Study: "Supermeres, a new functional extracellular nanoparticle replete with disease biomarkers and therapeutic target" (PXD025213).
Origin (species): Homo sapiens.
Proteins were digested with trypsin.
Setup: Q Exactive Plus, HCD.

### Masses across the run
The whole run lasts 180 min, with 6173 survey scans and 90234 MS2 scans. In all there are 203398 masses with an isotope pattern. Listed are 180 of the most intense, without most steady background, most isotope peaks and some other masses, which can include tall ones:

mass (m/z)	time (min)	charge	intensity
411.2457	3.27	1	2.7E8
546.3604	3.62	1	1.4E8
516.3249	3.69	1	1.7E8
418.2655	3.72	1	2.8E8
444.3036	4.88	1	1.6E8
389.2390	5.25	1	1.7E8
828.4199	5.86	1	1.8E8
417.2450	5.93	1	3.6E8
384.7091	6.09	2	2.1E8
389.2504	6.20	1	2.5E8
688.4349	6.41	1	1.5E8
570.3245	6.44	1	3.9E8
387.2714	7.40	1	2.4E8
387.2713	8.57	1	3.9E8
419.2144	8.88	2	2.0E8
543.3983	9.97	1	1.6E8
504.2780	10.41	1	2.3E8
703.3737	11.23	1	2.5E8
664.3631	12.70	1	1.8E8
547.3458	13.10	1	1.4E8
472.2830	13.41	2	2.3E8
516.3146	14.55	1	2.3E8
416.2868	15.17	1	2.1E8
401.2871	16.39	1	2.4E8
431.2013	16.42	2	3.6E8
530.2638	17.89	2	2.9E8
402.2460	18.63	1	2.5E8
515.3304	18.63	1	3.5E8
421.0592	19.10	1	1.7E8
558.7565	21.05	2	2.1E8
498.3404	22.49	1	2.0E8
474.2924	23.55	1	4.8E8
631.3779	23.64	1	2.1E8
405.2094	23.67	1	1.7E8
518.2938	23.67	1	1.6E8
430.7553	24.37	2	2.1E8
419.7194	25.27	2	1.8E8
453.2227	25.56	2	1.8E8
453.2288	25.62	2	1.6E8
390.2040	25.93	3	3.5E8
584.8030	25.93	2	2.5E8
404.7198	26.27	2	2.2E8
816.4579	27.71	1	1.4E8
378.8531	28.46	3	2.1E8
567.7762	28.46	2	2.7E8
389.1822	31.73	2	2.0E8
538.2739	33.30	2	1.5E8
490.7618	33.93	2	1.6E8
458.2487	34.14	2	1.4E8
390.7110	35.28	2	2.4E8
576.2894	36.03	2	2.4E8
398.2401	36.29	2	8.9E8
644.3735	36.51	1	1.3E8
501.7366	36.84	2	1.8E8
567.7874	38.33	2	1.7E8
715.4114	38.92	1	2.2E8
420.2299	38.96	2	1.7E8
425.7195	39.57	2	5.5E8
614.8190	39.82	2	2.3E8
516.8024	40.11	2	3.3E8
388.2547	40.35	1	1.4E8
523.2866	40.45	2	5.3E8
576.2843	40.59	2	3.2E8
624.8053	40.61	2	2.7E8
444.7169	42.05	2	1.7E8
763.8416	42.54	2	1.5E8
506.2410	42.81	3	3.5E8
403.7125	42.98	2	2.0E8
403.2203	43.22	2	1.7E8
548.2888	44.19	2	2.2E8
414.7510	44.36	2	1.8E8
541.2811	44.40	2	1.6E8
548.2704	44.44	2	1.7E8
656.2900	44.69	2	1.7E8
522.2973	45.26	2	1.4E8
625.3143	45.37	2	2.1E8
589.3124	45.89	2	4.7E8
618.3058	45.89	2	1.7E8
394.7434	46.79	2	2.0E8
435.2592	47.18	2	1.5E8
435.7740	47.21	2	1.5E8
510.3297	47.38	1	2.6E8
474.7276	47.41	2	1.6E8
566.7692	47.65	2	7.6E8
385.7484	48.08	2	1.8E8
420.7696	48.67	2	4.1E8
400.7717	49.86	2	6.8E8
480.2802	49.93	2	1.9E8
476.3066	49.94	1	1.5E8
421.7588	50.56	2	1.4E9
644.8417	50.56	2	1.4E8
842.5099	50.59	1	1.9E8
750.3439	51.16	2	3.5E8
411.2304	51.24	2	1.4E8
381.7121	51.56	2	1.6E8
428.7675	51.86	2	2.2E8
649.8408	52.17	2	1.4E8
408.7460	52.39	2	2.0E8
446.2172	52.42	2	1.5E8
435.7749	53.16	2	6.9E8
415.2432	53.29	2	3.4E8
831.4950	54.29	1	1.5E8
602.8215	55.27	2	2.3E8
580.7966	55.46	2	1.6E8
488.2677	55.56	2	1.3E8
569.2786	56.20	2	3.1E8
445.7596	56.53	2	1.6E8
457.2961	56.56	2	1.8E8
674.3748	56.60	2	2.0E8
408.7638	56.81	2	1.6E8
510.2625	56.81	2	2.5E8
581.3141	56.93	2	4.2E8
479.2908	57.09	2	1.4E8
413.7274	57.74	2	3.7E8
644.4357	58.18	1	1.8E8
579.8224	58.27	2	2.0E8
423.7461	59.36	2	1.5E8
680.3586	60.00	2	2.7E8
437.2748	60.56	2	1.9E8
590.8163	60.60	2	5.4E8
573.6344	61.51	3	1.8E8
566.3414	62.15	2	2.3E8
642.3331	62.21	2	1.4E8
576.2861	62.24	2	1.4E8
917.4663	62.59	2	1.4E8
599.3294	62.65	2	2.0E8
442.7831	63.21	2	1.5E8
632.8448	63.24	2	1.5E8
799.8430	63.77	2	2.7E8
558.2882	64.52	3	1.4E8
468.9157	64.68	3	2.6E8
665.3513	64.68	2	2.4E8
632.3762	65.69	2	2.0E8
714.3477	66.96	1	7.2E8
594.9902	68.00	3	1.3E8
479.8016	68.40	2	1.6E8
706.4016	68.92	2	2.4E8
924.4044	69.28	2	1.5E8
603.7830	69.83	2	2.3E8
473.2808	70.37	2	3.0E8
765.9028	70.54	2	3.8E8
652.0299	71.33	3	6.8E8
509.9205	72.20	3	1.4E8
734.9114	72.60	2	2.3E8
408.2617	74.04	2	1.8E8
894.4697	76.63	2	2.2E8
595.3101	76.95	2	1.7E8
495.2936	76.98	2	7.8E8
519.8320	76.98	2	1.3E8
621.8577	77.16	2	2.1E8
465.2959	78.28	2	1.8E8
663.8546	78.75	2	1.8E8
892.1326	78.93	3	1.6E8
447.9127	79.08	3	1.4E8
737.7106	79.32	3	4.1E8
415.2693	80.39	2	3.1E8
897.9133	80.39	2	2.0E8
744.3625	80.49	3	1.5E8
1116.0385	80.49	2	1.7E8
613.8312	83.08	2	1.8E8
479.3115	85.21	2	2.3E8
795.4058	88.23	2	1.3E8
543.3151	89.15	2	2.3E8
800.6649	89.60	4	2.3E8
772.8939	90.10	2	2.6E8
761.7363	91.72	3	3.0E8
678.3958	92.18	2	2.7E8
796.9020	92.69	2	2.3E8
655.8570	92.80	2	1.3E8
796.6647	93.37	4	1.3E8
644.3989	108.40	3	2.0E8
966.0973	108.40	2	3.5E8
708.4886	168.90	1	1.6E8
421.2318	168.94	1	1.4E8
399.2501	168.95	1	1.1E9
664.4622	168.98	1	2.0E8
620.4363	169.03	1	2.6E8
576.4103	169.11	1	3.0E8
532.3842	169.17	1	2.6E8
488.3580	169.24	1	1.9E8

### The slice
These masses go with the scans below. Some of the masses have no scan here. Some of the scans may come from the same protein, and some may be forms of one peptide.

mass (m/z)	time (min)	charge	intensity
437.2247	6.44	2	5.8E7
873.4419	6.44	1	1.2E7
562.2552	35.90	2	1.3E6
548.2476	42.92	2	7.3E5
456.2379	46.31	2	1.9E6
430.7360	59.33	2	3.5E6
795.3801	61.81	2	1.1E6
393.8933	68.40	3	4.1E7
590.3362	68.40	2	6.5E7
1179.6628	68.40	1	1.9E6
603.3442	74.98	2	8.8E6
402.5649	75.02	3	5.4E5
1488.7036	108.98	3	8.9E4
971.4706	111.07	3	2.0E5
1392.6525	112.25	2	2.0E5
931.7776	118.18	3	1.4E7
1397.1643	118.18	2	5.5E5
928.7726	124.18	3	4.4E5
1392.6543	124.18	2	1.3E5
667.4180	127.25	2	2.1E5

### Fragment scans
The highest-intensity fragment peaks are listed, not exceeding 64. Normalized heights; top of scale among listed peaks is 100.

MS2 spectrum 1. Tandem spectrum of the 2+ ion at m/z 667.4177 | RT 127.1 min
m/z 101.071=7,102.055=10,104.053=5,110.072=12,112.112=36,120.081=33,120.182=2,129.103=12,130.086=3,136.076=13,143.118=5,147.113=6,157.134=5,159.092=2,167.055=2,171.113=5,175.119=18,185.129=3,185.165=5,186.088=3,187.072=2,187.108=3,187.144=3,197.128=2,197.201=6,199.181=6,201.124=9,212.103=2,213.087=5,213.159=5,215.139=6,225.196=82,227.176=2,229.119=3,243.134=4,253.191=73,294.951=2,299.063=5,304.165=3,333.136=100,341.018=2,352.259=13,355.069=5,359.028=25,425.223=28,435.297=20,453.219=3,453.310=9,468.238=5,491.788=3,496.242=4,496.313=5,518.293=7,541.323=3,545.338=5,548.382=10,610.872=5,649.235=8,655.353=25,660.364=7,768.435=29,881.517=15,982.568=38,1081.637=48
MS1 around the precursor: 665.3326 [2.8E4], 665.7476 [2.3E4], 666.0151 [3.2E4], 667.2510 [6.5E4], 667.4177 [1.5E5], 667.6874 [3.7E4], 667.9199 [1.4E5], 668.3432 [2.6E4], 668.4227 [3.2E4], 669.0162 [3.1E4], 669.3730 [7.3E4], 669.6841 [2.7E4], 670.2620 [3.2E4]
Assigned peaks: 102.055 = Imm-E | 110.072 = Imm-H | 112.112 = a1 | 175.119 = y1 | 185.165 = int(LV-CO) | 187.144 = int(TL-CO) | 197.128 = int(TL-H2O) | 199.181 = int(LL-CO) | 201.124 = int(VT) | 213.159 = int(LV) | 215.139 = int(TL) | 225.196 = a2 | 227.176 = int(LL) | 243.134 = int(LE) | 253.191 = b2 | 304.165 = y2 | 352.259 = b3 | 435.297 = b4-H2O | 453.310 = b4 | 491.788 = y8 2+ | 518.293 = y4 | 541.323 = y9 2+ | 548.382 = b5-H2O | 655.353 = y5 | 768.435 = y6 | 881.517 = y7 | 982.568 = y8 | 1081.637 = y9
Top hit: [+26.0157]-ILVTLLHTLER (prob. 30%); anything else (prob. 70%)
Source protein: Acetyl-CoA acetyltransferase, cytosolic (ACAT2, Q9BWD1), if the peptide is right

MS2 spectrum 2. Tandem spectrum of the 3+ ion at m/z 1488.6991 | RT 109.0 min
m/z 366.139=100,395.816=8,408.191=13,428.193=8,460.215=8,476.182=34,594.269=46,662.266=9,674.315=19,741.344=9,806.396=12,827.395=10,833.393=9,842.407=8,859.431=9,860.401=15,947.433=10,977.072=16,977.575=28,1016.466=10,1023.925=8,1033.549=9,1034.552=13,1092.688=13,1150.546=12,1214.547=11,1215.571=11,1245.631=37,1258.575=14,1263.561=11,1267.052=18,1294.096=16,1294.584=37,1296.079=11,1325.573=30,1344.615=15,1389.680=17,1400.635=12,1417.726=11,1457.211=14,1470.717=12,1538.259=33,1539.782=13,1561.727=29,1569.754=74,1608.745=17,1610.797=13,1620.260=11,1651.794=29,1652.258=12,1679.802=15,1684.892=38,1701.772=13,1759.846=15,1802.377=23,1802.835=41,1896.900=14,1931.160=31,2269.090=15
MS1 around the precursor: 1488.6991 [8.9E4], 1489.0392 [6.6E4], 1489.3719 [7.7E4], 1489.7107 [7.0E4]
Assigned peaks: 408.191 = y3 | 428.193 = b4-H2O | 476.182 = int(SC[+57.0215]LD) | 594.269 = y4 | 674.315 = b6 | 860.401 = b7 | 947.433 = b8 | 1016.466 = b9-H2O | 1033.549 = y9 | 1034.552 = y9 isotope | 1245.631 = y11 | 1258.575 = y22 2+ | 1294.096 = y23 2+ | 1325.573 = b11 | 1569.754 = y28 2+ | 1679.802 = y15 | 1759.846 = b15-H2O
Top hit: VVSC[+57.0215]LDWSSQYPELLVASYNNNEDAPHEPDGVALVWNM[+15.9949]K isolated at M+1 (prob. 30%); VVSC[+57.0215]LDWSSQYPELLVASYNNN[+0.9840]EDAPHEPDGVALVWNM[+15.9949]K (prob. 20%); VVSC[+57.0215]LDWSSQYPELLVASYN[+0.9840]NNEDAPHEPDGVALVWNM[+15.9949]K (prob. 15%); VVSC[+57.0215]LDWSSQYPELLVASYNN[+0.9840]NEDAPHEPDGVALVWNM[+15.9949]K (prob. 15%); anything else (prob. 20%)
Source protein: Cytoplasmic dynein 1 intermediate chain 2 (DYNC1I2, Q13409), if the peptide is right

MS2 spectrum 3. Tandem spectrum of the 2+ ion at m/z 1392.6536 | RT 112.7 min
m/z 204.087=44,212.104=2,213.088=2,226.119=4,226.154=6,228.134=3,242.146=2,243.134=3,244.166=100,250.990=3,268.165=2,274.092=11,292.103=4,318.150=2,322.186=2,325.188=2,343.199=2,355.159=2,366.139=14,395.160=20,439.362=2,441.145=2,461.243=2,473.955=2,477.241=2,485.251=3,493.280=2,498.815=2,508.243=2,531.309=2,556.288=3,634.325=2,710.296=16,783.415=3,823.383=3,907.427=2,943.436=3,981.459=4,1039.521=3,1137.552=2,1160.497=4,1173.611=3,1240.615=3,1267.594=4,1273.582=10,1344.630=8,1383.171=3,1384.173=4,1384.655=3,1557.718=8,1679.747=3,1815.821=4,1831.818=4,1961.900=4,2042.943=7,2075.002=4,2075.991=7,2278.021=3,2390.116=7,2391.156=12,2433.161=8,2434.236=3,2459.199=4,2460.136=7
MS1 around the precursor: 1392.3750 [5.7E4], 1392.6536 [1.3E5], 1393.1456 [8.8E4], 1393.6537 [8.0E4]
Assigned peaks: 226.154 = y2-H2O | 228.134 = int(LN) | 244.166 = y2 | 322.186 = b3 | 395.160 = y3 | 485.251 = b4 | 508.243 = y4 | 556.288 = b5 | 710.296 = y6 | 783.415 = b7 | 823.383 = y7 | 943.436 = b8 | 981.459 = b18 2+ | 1160.497 = b10 | 1273.582 = b11 | 1344.630 = b12 | 1557.718 = b15 | 1961.900 = b18 | 2075.002 = b19 | 2075.991 = b19 isotope | 2390.116 = b22
Top hit: AIHYALNC[+57.0215]C[+57.0215]GLAGGVEQFISDIC[+47.9847]PK (prob. 90%)
Source protein: CD9 antigen (CD9, P21926)

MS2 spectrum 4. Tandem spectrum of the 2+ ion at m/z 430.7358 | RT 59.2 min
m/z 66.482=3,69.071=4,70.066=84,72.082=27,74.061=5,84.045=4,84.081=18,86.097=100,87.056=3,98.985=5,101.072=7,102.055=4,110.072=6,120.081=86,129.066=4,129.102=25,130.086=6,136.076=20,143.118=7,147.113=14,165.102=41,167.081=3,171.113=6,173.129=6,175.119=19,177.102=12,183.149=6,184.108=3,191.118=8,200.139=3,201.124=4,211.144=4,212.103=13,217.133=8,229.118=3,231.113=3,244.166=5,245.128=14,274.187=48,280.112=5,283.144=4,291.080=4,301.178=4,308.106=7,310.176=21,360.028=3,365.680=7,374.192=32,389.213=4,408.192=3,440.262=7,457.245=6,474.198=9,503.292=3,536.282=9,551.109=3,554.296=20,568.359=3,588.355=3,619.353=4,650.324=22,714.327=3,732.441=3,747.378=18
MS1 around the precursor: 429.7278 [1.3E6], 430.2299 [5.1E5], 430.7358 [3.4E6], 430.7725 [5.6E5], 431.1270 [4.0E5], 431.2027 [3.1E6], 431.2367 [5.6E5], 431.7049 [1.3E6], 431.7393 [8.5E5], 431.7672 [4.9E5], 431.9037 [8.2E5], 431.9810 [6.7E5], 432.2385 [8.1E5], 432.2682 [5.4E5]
Assigned peaks: 70.066 = Imm-P | 72.082 = Imm-V | 86.097 = Imm-L/I | 87.056 = Imm-N | 120.081 = Imm-F | 175.119 = y1 | 183.149 = a2 | 184.108 = int(PN-CO) | 211.144 = b2 | 212.103 = int(PN) | 274.187 = y2 | 365.680 = y6-NH3 2+ | 374.192 = y6 2+ | 389.213 = y3 | 474.198 = int(PNFD) | 536.282 = y4 | 650.324 = y5 | 747.378 = y6
Top hit: IPNFDVR (prob. 99%)
Source protein: DNA topoisomerase 2-alpha (TOP2A, P11388)

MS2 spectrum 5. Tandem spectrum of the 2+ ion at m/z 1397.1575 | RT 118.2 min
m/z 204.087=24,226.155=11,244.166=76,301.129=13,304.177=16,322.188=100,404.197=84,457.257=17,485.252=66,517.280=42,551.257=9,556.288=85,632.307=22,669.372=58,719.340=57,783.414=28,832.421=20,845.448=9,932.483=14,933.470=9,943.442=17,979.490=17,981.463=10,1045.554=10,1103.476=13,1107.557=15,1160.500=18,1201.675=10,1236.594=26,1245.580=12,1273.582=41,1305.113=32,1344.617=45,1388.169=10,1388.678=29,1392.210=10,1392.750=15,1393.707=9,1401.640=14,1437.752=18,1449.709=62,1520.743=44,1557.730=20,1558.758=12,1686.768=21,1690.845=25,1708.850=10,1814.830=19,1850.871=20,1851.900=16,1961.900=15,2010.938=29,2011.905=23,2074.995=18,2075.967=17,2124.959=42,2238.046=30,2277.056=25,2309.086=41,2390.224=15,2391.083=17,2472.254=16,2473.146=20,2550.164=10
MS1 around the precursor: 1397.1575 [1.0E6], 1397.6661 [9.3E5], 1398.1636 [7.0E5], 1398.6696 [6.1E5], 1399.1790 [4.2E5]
Relative to scan 3, this peptide measures about 9.01 Da heavier. Shared peaks include scan 3's b10, b11, b12, b15, b18, b18 2+, b19 and y2.
Assigned peaks: 226.155 = y2-H2O | 244.166 = y2 | 301.129 = int(HY) | 304.177 = b3-H2O | 322.188 = b3 | 404.197 = y3 | 457.257 = a4 | 485.252 = b4 | 517.280 = y4 | 556.288 = b5 | 632.307 = y5 | 669.372 = b6 | 719.340 = y6 | 783.414 = b7 | 832.421 = y7 | 943.442 = b8 | 979.490 = y8 | 981.463 = b18 2+ | 1103.476 = b9 | 1107.557 = y9 | 1160.500 = b10 | 1236.594 = y10 | 1245.580 = a11 | 1273.582 = b11 | 1305.113 = y23 2+ | 1344.617 = b12 | 1388.169 = prec-H2O 2+ | 1388.678 = prec-H2O 2+ isotope | 1401.640 = b13 | 1449.709 = y13 | 1520.743 = y14 | 1557.730 = b15 | 1686.768 = b16 | 1690.845 = y16 | 1814.830 = b17 | 1850.871 = y17 | 1961.900 = b18 | 2074.995 = b19 | 2124.959 = y19 | 2238.046 = y20 | 2277.056 = b21 | 2309.086 = y21 | 2550.164 = b23
Top hit: AIHYALNC[+57.0215]C[+57.0215]GLAGGVEQFISDIC[+57.0215]PK (prob. 99%)
Source protein: CD9 antigen (CD9, P21926)

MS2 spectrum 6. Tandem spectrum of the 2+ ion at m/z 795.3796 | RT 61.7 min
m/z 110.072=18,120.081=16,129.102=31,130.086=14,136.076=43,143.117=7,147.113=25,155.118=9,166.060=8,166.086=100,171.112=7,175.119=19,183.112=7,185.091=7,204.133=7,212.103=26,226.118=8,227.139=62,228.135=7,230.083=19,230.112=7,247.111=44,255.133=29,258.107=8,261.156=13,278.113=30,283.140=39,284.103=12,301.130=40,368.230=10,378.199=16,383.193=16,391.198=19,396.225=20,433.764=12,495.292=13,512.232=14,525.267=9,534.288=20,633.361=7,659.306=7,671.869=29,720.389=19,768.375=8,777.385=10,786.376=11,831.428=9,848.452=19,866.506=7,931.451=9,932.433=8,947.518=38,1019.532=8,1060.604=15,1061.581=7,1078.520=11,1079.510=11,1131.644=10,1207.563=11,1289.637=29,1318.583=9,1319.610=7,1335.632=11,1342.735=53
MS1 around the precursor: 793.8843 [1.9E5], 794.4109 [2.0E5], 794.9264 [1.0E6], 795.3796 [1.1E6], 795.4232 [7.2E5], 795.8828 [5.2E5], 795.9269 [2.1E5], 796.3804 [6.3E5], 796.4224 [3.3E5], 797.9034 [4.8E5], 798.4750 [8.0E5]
Assigned peaks: 120.081 = Imm-F | 129.102 = y1-H2O | 130.086 = y1-NH3 | 136.076 = Imm-Y | 147.113 = y1 | 227.139 = a2 | 255.133 = b2 | 261.156 = y2 | 383.193 = b3 | 512.232 = b4 | 525.267 = y4 | 659.306 = b5 | 786.376 = prec-H2O 2+ | 931.451 = y7 | 1078.520 = y8 | 1207.563 = y9 | 1318.583 = y10-NH3 | 1335.632 = y10
Top hit: [+26.0157]-EVQEFYKDTYNK (prob. 90%)
Source protein: CD9 antigen (CD9, P21926)

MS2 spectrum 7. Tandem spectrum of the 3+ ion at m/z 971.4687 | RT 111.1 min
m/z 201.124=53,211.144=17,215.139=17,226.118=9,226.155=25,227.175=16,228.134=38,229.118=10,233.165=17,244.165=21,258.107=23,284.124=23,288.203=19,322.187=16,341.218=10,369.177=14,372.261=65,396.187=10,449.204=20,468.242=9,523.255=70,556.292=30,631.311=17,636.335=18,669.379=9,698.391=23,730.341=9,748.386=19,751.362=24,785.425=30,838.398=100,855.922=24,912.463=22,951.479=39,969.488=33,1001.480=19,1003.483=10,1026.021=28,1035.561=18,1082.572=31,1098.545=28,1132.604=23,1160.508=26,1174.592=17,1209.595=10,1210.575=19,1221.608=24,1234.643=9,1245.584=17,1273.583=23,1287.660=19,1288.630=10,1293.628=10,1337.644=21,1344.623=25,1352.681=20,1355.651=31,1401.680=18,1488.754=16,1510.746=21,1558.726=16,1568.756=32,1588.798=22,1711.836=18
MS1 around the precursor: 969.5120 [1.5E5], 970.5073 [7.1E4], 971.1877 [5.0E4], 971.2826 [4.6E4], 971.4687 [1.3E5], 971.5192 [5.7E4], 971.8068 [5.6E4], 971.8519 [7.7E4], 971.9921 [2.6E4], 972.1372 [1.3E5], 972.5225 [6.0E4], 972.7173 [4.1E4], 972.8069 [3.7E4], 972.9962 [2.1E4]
Relative to scan 3, this peptide measures about 128.09 Da heavier. Shared peaks include that scan's b3, b5, b10, b11 and b12. Shifted by that mass: scan 3's y2 to 372.261 (y3 here), y3 to 523.255 (y4 here), y4 to 636.335 (y5 here), y6 to 838.398 (y7 here), y7 to 951.479 (y8 here).
Assigned peaks: 322.187 = b3 | 372.261 = y3 | 523.255 = y4 | 556.292 = b5 | 636.335 = y5 | 669.379 = b6 | 751.362 = y6 | 838.398 = y7 | 951.479 = y8 | 1098.545 = y9 | 1160.508 = b10 | 1209.595 = y10-NH3 | 1245.584 = a11 | 1273.583 = b11 | 1337.644 = y11-H2O | 1344.623 = b12 | 1355.651 = y11 | 1568.756 = y14
Top hit: AIHYALNC[+57.0215]C[+57.0215]GLAGGVEQFISDIC[+47.9847]PKK (prob. 85%); anything else (prob. 15%)
Source protein: CD9 antigen (CD9, P21926)

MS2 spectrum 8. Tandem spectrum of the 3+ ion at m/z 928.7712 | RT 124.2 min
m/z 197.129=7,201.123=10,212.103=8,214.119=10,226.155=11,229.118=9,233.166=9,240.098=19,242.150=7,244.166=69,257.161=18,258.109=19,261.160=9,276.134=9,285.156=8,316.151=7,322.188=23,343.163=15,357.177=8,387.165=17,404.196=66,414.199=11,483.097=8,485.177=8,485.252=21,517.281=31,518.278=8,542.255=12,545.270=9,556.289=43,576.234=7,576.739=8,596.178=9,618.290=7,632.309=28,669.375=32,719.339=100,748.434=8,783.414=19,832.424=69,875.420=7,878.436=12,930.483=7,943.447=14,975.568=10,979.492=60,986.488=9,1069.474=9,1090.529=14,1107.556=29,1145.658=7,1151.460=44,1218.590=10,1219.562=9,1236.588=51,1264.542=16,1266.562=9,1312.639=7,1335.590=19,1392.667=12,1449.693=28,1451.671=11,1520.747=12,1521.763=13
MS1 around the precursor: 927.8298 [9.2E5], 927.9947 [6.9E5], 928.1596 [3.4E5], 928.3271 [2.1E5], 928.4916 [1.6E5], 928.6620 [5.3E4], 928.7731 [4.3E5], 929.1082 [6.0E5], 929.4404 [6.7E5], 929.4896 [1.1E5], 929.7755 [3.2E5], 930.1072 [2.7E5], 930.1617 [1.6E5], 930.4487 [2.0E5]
Same neutral mass as scan 3, in a different charge state, but 12 min later. A modification may sit on another residue here, which would move the fragments between the two sites. Shared peaks include scan 3's b3, b4, b5, b7, b8 and y2.
Assigned peaks: 201.123 = int(IS) | 214.119 = int(GGV) | 226.155 = y2-H2O | 229.118 = int(VE) | 233.166 = int(FI-CO) | 240.098 = int(EQ-H2O) | 242.150 = int(GLA) | 244.166 = y2 | 258.109 = int(EQ) | 261.160 = int(FI) | 276.134 = int(QF) | 285.156 = int(AGGV) | 316.151 = int(ISD) | 322.188 = b3 | 343.163 = int(GGVE) | 357.177 = int(VEQ) | 387.165 = y3-NH3 | 404.196 = y3 | 414.199 = int(GVEQ) | 483.097 = int(NC[+57.0215]C[+47.9847]G) | 485.252 = b4 | 517.281 = y4 | 545.270 = y9-H2O 2+ | 556.289 = b5 | 576.234 = b10 2+ | 576.739 = b10 2+ isotope | 632.309 = y5 | 669.375 = b6 | 719.339 = y6 | 783.414 = b7 | 832.424 = y7 | 943.447 = b8 | 979.492 = y8 | 1090.529 = y9-NH3 | 1107.556 = y9 | 1151.460 = b10 | 1218.590 = y10-H2O | 1219.562 = y10-NH3 | 1236.588 = y10 | 1264.542 = b11 | 1335.590 = b12 | 1449.693 = y13 | 1520.747 = y14 | 1521.763 = y14 isotope
Top hit: AIHYALNC[+57.0215]C[+47.9847]GLAGGVEQFISDIC[+57.0215]PK (prob. 90%)
Source protein: CD9 antigen (CD9, P21926)

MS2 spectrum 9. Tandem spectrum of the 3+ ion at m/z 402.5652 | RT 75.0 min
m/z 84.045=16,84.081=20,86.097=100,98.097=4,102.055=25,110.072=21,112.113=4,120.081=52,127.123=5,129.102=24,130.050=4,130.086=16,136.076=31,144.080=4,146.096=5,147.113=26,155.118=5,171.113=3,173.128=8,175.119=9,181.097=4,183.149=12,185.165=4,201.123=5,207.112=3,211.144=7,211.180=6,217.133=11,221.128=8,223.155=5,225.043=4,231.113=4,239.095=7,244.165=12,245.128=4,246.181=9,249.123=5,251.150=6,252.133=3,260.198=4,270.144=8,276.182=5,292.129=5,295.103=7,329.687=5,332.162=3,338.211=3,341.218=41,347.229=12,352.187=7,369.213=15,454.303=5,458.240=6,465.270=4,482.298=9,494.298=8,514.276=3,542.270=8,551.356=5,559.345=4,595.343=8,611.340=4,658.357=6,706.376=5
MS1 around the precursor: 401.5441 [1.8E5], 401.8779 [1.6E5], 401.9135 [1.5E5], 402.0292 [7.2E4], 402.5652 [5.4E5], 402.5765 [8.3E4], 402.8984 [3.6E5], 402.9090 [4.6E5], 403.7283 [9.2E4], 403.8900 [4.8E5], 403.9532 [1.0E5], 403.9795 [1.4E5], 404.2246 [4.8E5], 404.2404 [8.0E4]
Assigned peaks: 84.045 = Imm-E-H2O | 84.081 = Imm-K-NH3 | 86.097 = Imm-L/I | 102.055 = Imm-E | 120.081 = Imm-F | 127.123 = a1 | 129.102 = y1-H2O | 130.086 = y1-NH3 | 147.113 = y1 | 155.118 = b1 | 173.128 = int(TV-CO) | 201.123 = int(TV) | 221.128 = int(TF-CO) | 231.113 = int(TF-H2O) | 246.181 = y2 | 249.123 = int(TF) | 252.133 = b2-H2O | 270.144 = b2 | 341.218 = a3 | 347.229 = y3 | 352.187 = b3-NH3 | 369.213 = b3 | 454.303 = a4 | 465.270 = b4-NH3 | 482.298 = b4 | 494.298 = y4 | 595.343 = y5 | 611.340 = b5 | 706.376 = y6-H2O
Top hit: [+26.0157]-KDVLETFTVK (prob. 90%)
Source protein: CD9 antigen (CD9, P21926)

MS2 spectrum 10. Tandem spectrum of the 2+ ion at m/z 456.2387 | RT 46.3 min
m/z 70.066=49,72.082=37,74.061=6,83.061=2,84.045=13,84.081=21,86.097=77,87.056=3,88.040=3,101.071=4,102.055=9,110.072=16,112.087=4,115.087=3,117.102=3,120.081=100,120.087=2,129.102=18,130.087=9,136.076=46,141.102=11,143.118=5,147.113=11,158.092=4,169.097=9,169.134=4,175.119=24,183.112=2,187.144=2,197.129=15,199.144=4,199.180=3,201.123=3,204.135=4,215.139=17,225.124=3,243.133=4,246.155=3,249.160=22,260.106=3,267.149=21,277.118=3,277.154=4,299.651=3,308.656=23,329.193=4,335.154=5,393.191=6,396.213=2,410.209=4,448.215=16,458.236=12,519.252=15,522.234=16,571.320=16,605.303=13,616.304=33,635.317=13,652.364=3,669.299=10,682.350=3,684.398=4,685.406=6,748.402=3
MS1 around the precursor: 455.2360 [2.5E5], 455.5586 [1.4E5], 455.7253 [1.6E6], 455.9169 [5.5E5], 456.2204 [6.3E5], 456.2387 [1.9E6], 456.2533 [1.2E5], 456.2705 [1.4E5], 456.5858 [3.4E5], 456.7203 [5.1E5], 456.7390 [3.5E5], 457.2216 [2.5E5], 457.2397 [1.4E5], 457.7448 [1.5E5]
Assigned peaks: 84.045 = Imm-E-H2O | 86.097 = Imm-L/I | 102.055 = Imm-E | 112.087 = Imm-R-NH3 | 136.076 = Imm-Y | 158.092 = y1-NH3 | 175.119 = y1 | 249.160 = a2 | 277.154 = b2 | 458.236 = y4-CH4SO | 522.234 = y4 | 571.320 = y5-CH4SO | 635.317 = y5 | 684.398 = y6-CH4SO | 748.402 = y6
Top hit: YLLAM[+15.9949]ER (prob. 99%)
Source protein: Spliceosome associated factor 3, U4/U6 recycling protein (SART3, Q15020)

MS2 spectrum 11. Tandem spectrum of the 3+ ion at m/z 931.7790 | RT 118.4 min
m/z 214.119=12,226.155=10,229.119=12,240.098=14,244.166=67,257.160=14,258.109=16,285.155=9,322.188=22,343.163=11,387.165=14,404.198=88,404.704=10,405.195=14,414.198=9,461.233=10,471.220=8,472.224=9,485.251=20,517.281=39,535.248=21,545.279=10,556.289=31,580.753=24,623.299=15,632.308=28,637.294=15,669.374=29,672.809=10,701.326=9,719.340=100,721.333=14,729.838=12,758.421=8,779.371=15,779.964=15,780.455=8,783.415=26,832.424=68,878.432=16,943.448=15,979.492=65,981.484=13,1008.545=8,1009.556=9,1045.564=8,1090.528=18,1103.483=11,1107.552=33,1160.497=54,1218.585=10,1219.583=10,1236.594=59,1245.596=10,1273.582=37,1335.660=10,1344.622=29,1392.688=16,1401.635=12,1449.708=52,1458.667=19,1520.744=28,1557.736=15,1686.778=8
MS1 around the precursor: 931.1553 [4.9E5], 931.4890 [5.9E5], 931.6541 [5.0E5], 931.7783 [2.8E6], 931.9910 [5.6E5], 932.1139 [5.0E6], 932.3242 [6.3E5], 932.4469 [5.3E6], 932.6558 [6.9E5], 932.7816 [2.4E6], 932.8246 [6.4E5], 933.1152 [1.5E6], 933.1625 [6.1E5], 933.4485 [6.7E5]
The same neutral mass as scan 5, in a different charge state and at about the same time. The peaks in common include scan 5's y5, y6, y7, y8, y9, y10, y13 and y14.
Assigned peaks: 214.119 = int(GGV) | 226.155 = y2-H2O | 229.119 = int(VE) | 240.098 = int(EQ-H2O) | 244.166 = y2 | 258.109 = int(EQ) | 285.155 = int(AGGV) | 322.188 = b3 | 343.163 = int(GGVE) | 404.198 = y3 | 414.198 = int(GVEQ) | 472.224 = b8 2+ | 485.251 = b4 | 517.281 = y4 | 545.279 = y9-H2O 2+ | 556.289 = b5 | 580.753 = b10 2+ | 632.308 = y5 | 637.294 = b11 2+ | 669.374 = b6 | 672.809 = b12 2+ | 701.326 = b13 2+ | 719.340 = y6 | 729.838 = b14 2+ | 779.371 = b15 2+ | 783.415 = b7 | 832.424 = y7 | 943.448 = b8 | 979.492 = y8 | 1090.528 = y9-NH3 | 1103.483 = b9 | 1107.552 = y9 | 1160.497 = b10 | 1218.585 = y10-H2O | 1219.583 = y10-H2O isotope | 1236.594 = y10 | 1245.596 = a11 | 1273.582 = b11 | 1335.660 = y11 | 1344.622 = b12 | 1392.688 = y12 | 1401.635 = b13 | 1449.708 = y13 | 1458.667 = b14 | 1520.744 = y14 | 1557.736 = b15 | 1686.778 = b16
Top hit: AIHYALNC[+57.0215]C[+57.0215]GLAGGVEQFISDIC[+57.0215]PK (prob. 99%)
Source protein: CD9 antigen (CD9, P21926)

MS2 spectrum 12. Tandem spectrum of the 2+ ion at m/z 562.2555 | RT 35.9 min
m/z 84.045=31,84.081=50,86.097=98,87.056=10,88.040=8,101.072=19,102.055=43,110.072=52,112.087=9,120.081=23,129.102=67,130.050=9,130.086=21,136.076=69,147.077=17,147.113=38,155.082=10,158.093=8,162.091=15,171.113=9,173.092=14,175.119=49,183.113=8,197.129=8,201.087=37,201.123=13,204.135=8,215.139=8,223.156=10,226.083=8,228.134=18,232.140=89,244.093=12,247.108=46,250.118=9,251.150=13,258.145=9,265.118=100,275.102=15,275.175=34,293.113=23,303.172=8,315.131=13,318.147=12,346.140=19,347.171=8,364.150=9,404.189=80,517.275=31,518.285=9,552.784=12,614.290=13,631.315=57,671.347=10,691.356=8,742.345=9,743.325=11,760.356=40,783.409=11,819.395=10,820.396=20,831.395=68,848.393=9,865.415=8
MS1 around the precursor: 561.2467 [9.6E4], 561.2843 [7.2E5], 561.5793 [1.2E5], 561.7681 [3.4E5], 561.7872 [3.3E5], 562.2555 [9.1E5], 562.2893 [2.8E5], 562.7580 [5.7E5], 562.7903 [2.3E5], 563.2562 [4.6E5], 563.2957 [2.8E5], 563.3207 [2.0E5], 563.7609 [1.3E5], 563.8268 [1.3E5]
Assigned peaks: 84.045 = Imm-E-H2O | 86.097 = Imm-L/I | 87.056 = Imm-N | 88.040 = Imm-D | 102.055 = a1 | 112.087 = Imm-R-NH3 | 136.076 = Imm-Y | 158.093 = y1-NH3 | 171.113 = int(IG) | 173.092 = int(AE-CO) | 175.119 = y1 | 201.087 = int(AE) | 226.083 = int(EN-H2O) | 228.134 = int(NI) | 232.140 = y2 | 244.093 = int(EN) | 265.118 = a2 | 275.102 = b2-H2O | 293.113 = b2 | 315.131 = int(AEN) | 346.140 = b3-H2O | 347.171 = y3 | 364.150 = b3 | 404.189 = y4 | 517.275 = y5 | 614.290 = y6-NH3 | 631.315 = y6 | 742.345 = y7-H2O | 743.325 = y7-NH3 | 760.356 = y7 | 831.395 = y8
Top hit: EYAENIGDGR (prob. 99%)
Source protein: Beta-catenin-like protein 1 (CTNNBL1, Q8WYA6)

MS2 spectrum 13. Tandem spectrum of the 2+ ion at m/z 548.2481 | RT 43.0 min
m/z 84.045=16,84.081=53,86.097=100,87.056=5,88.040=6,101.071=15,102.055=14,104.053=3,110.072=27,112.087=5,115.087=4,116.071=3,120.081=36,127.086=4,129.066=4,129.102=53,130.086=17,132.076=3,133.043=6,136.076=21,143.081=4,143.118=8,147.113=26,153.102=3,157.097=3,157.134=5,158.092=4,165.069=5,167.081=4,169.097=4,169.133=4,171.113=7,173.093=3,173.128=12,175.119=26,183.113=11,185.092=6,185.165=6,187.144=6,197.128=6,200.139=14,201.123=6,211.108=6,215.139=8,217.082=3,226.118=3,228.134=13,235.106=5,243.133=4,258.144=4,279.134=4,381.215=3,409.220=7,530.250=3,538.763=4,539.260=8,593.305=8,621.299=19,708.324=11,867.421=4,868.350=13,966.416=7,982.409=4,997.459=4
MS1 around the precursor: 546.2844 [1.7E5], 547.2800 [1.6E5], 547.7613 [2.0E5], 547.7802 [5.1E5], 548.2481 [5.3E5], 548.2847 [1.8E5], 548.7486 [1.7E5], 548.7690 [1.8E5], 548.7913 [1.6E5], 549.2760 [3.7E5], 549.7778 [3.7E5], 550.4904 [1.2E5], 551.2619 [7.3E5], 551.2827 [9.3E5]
Assigned peaks: 86.097 = Imm-L/I | 87.056 = Imm-N | 88.040 = Imm-D | 112.087 = Imm-R-NH3 | 120.081 = Imm-F | 133.043 = Imm-C(cam) | 158.092 = y1-NH3 | 175.119 = y1 | 200.139 = a2 | 211.108 = b2-NH3 | 228.134 = b2 | 409.220 = y3 | 621.299 = y5 | 708.324 = y6 | 982.409 = y8
Top hit: LNC[+57.0215]SPDSFR (prob. 99%)
Source protein: Protein transport protein Sec24B (SEC24B, O95487)

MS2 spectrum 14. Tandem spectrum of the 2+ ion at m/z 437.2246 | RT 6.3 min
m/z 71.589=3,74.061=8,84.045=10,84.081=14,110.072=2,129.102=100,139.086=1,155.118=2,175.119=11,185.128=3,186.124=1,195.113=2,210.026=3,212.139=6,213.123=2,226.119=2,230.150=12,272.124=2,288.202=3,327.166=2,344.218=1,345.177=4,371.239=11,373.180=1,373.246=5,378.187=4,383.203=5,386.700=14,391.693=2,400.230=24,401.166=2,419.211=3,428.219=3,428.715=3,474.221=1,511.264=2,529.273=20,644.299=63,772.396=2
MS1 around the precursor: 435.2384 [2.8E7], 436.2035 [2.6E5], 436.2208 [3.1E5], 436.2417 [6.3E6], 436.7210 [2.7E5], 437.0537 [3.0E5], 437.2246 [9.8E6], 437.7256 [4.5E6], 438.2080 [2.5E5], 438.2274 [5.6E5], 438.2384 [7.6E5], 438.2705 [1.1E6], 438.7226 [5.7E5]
Assigned peaks: 74.061 = a1 | 84.045 = Imm-E-H2O | 84.081 = Imm-K-NH3 | 175.119 = y1 | 212.139 = b2-H2O | 213.123 = b2-NH3 | 226.119 = int(PQ) | 230.150 = b2 | 327.166 = b3-H2O | 345.177 = b3 | 378.187 = y6-NH3 2+ | 383.203 = y3-NH3 | 386.700 = y6 2+ | 400.230 = y3 | 428.219 = prec-H2O 2+ | 428.715 = prec-NH3 2+ | 474.221 = b4 | 511.264 = y4-H2O | 529.273 = y4 | 644.299 = y5 | 772.396 = y6
Top hit: TKDEPQR (prob. 99%)
Source protein: CD9 antigen (CD9, P21926)

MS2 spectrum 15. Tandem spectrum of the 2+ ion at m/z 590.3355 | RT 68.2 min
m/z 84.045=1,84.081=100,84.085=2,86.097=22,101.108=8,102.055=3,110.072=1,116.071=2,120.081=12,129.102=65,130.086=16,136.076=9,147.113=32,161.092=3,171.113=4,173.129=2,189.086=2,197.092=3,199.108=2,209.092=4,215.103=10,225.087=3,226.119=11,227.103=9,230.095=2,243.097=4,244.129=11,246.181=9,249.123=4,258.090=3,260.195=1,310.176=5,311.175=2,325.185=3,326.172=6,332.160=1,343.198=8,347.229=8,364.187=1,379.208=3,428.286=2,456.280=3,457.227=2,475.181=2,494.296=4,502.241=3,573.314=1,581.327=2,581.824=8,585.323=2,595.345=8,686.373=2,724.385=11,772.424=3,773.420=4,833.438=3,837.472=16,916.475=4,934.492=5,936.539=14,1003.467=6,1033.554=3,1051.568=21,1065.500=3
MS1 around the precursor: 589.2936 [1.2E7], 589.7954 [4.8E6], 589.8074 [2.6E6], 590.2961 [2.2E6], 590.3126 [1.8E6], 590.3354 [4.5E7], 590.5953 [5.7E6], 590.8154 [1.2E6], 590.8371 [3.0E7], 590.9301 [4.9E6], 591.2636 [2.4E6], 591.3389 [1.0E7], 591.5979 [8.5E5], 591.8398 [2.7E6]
Relative to scan 9, the neutral mass is about 26.02 Da lighter. Shared peaks include scan 9's y1, y2, y3, y4 and y5. Shifted by that mass: scan 9's b2 to 244.129, b3 to 343.198, b4 to 456.280, b5 to 585.323.
Assigned peaks: 84.045 = Imm-E-H2O | 84.081 = Imm-K-NH3 | 86.097 = Imm-L/I | 101.108 = a1 | 102.055 = Imm-E | 120.081 = Imm-F | 129.102 = y1-H2O | 130.086 = y1-NH3 | 147.113 = y1 | 215.103 = int(DV) | 226.119 = b2-H2O | 227.103 = b2-NH3 | 244.129 = b2 | 246.181 = y2 | 249.123 = int(TF) | 325.185 = b3-H2O | 326.172 = b3-NH3 | 343.198 = b3 | 347.229 = y3 | 428.286 = a4 | 456.280 = b4 | 457.227 = int(DVLE) | 494.296 = y4 | 581.327 = prec-H2O 2+ | 581.824 = prec-NH3 2+ | 585.323 = b5 | 595.345 = y5 | 686.373 = b6 | 724.385 = y6 | 833.438 = b7 | 837.472 = y7 | 916.475 = b8-H2O | 934.492 = b8 | 936.539 = y8 | 1033.554 = b9 | 1051.568 = y9
Top hit: KDVLETFTVK (prob. 99%)
Source protein: CD9 antigen (CD9, P21926)

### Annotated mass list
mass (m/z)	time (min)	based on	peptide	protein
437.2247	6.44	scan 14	TKDEPQR	CD9
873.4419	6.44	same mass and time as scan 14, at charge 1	TKDEPQR	CD9
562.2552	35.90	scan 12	EYAENIGDGR	CTNNBL1
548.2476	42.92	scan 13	LNC[+57.0215]SPDSFR	SEC24B
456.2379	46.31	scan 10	YLLAM[+15.9949]ER	SART3
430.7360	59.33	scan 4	IPNFDVR	TOP2A
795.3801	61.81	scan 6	[+26.0157]-EVQEFYKDTYNK	CD9
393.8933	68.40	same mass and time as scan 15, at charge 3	KDVLETFTVK	CD9
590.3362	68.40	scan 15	KDVLETFTVK	CD9
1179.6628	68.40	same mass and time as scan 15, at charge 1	KDVLETFTVK	CD9
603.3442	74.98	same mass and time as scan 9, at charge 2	[+26.0157]-KDVLETFTVK	CD9
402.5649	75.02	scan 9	[+26.0157]-KDVLETFTVK	CD9
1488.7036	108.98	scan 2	VVSC[+57.0215]LDWSSQYPELLVASYNNNEDAPHEPDGVALVWNM[+15.9949]K isolated at M+1 (only a guess)	DYNC1I2, if the peptide is right
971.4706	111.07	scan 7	AIHYALNC[+57.0215]C[+57.0215]GLAGGVEQFISDIC[+47.9847]PKK	CD9
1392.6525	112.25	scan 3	AIHYALNC[+57.0215]C[+57.0215]GLAGGVEQFISDIC[+47.9847]PK	CD9
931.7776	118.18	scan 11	AIHYALNC[+57.0215]C[+57.0215]GLAGGVEQFISDIC[+57.0215]PK	CD9
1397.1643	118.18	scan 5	AIHYALNC[+57.0215]C[+57.0215]GLAGGVEQFISDIC[+57.0215]PK	CD9
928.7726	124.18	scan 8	AIHYALNC[+57.0215]C[+47.9847]GLAGGVEQFISDIC[+57.0215]PK	CD9
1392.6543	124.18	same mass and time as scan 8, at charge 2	AIHYALNC[+57.0215]C[+47.9847]GLAGGVEQFISDIC[+57.0215]PK	CD9
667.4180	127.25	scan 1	[+26.0157]-ILVTLLHTLER (only a guess)	ACAT2, if the peptide is right

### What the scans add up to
- Scans 3, 5, 6, 7, 8, 9, 11, 14 and 15: 5 peptides of CD9 antigen (CD9, P21926). These scans cover residues 120-131, 134-140 and 145-179 of its 228 residues.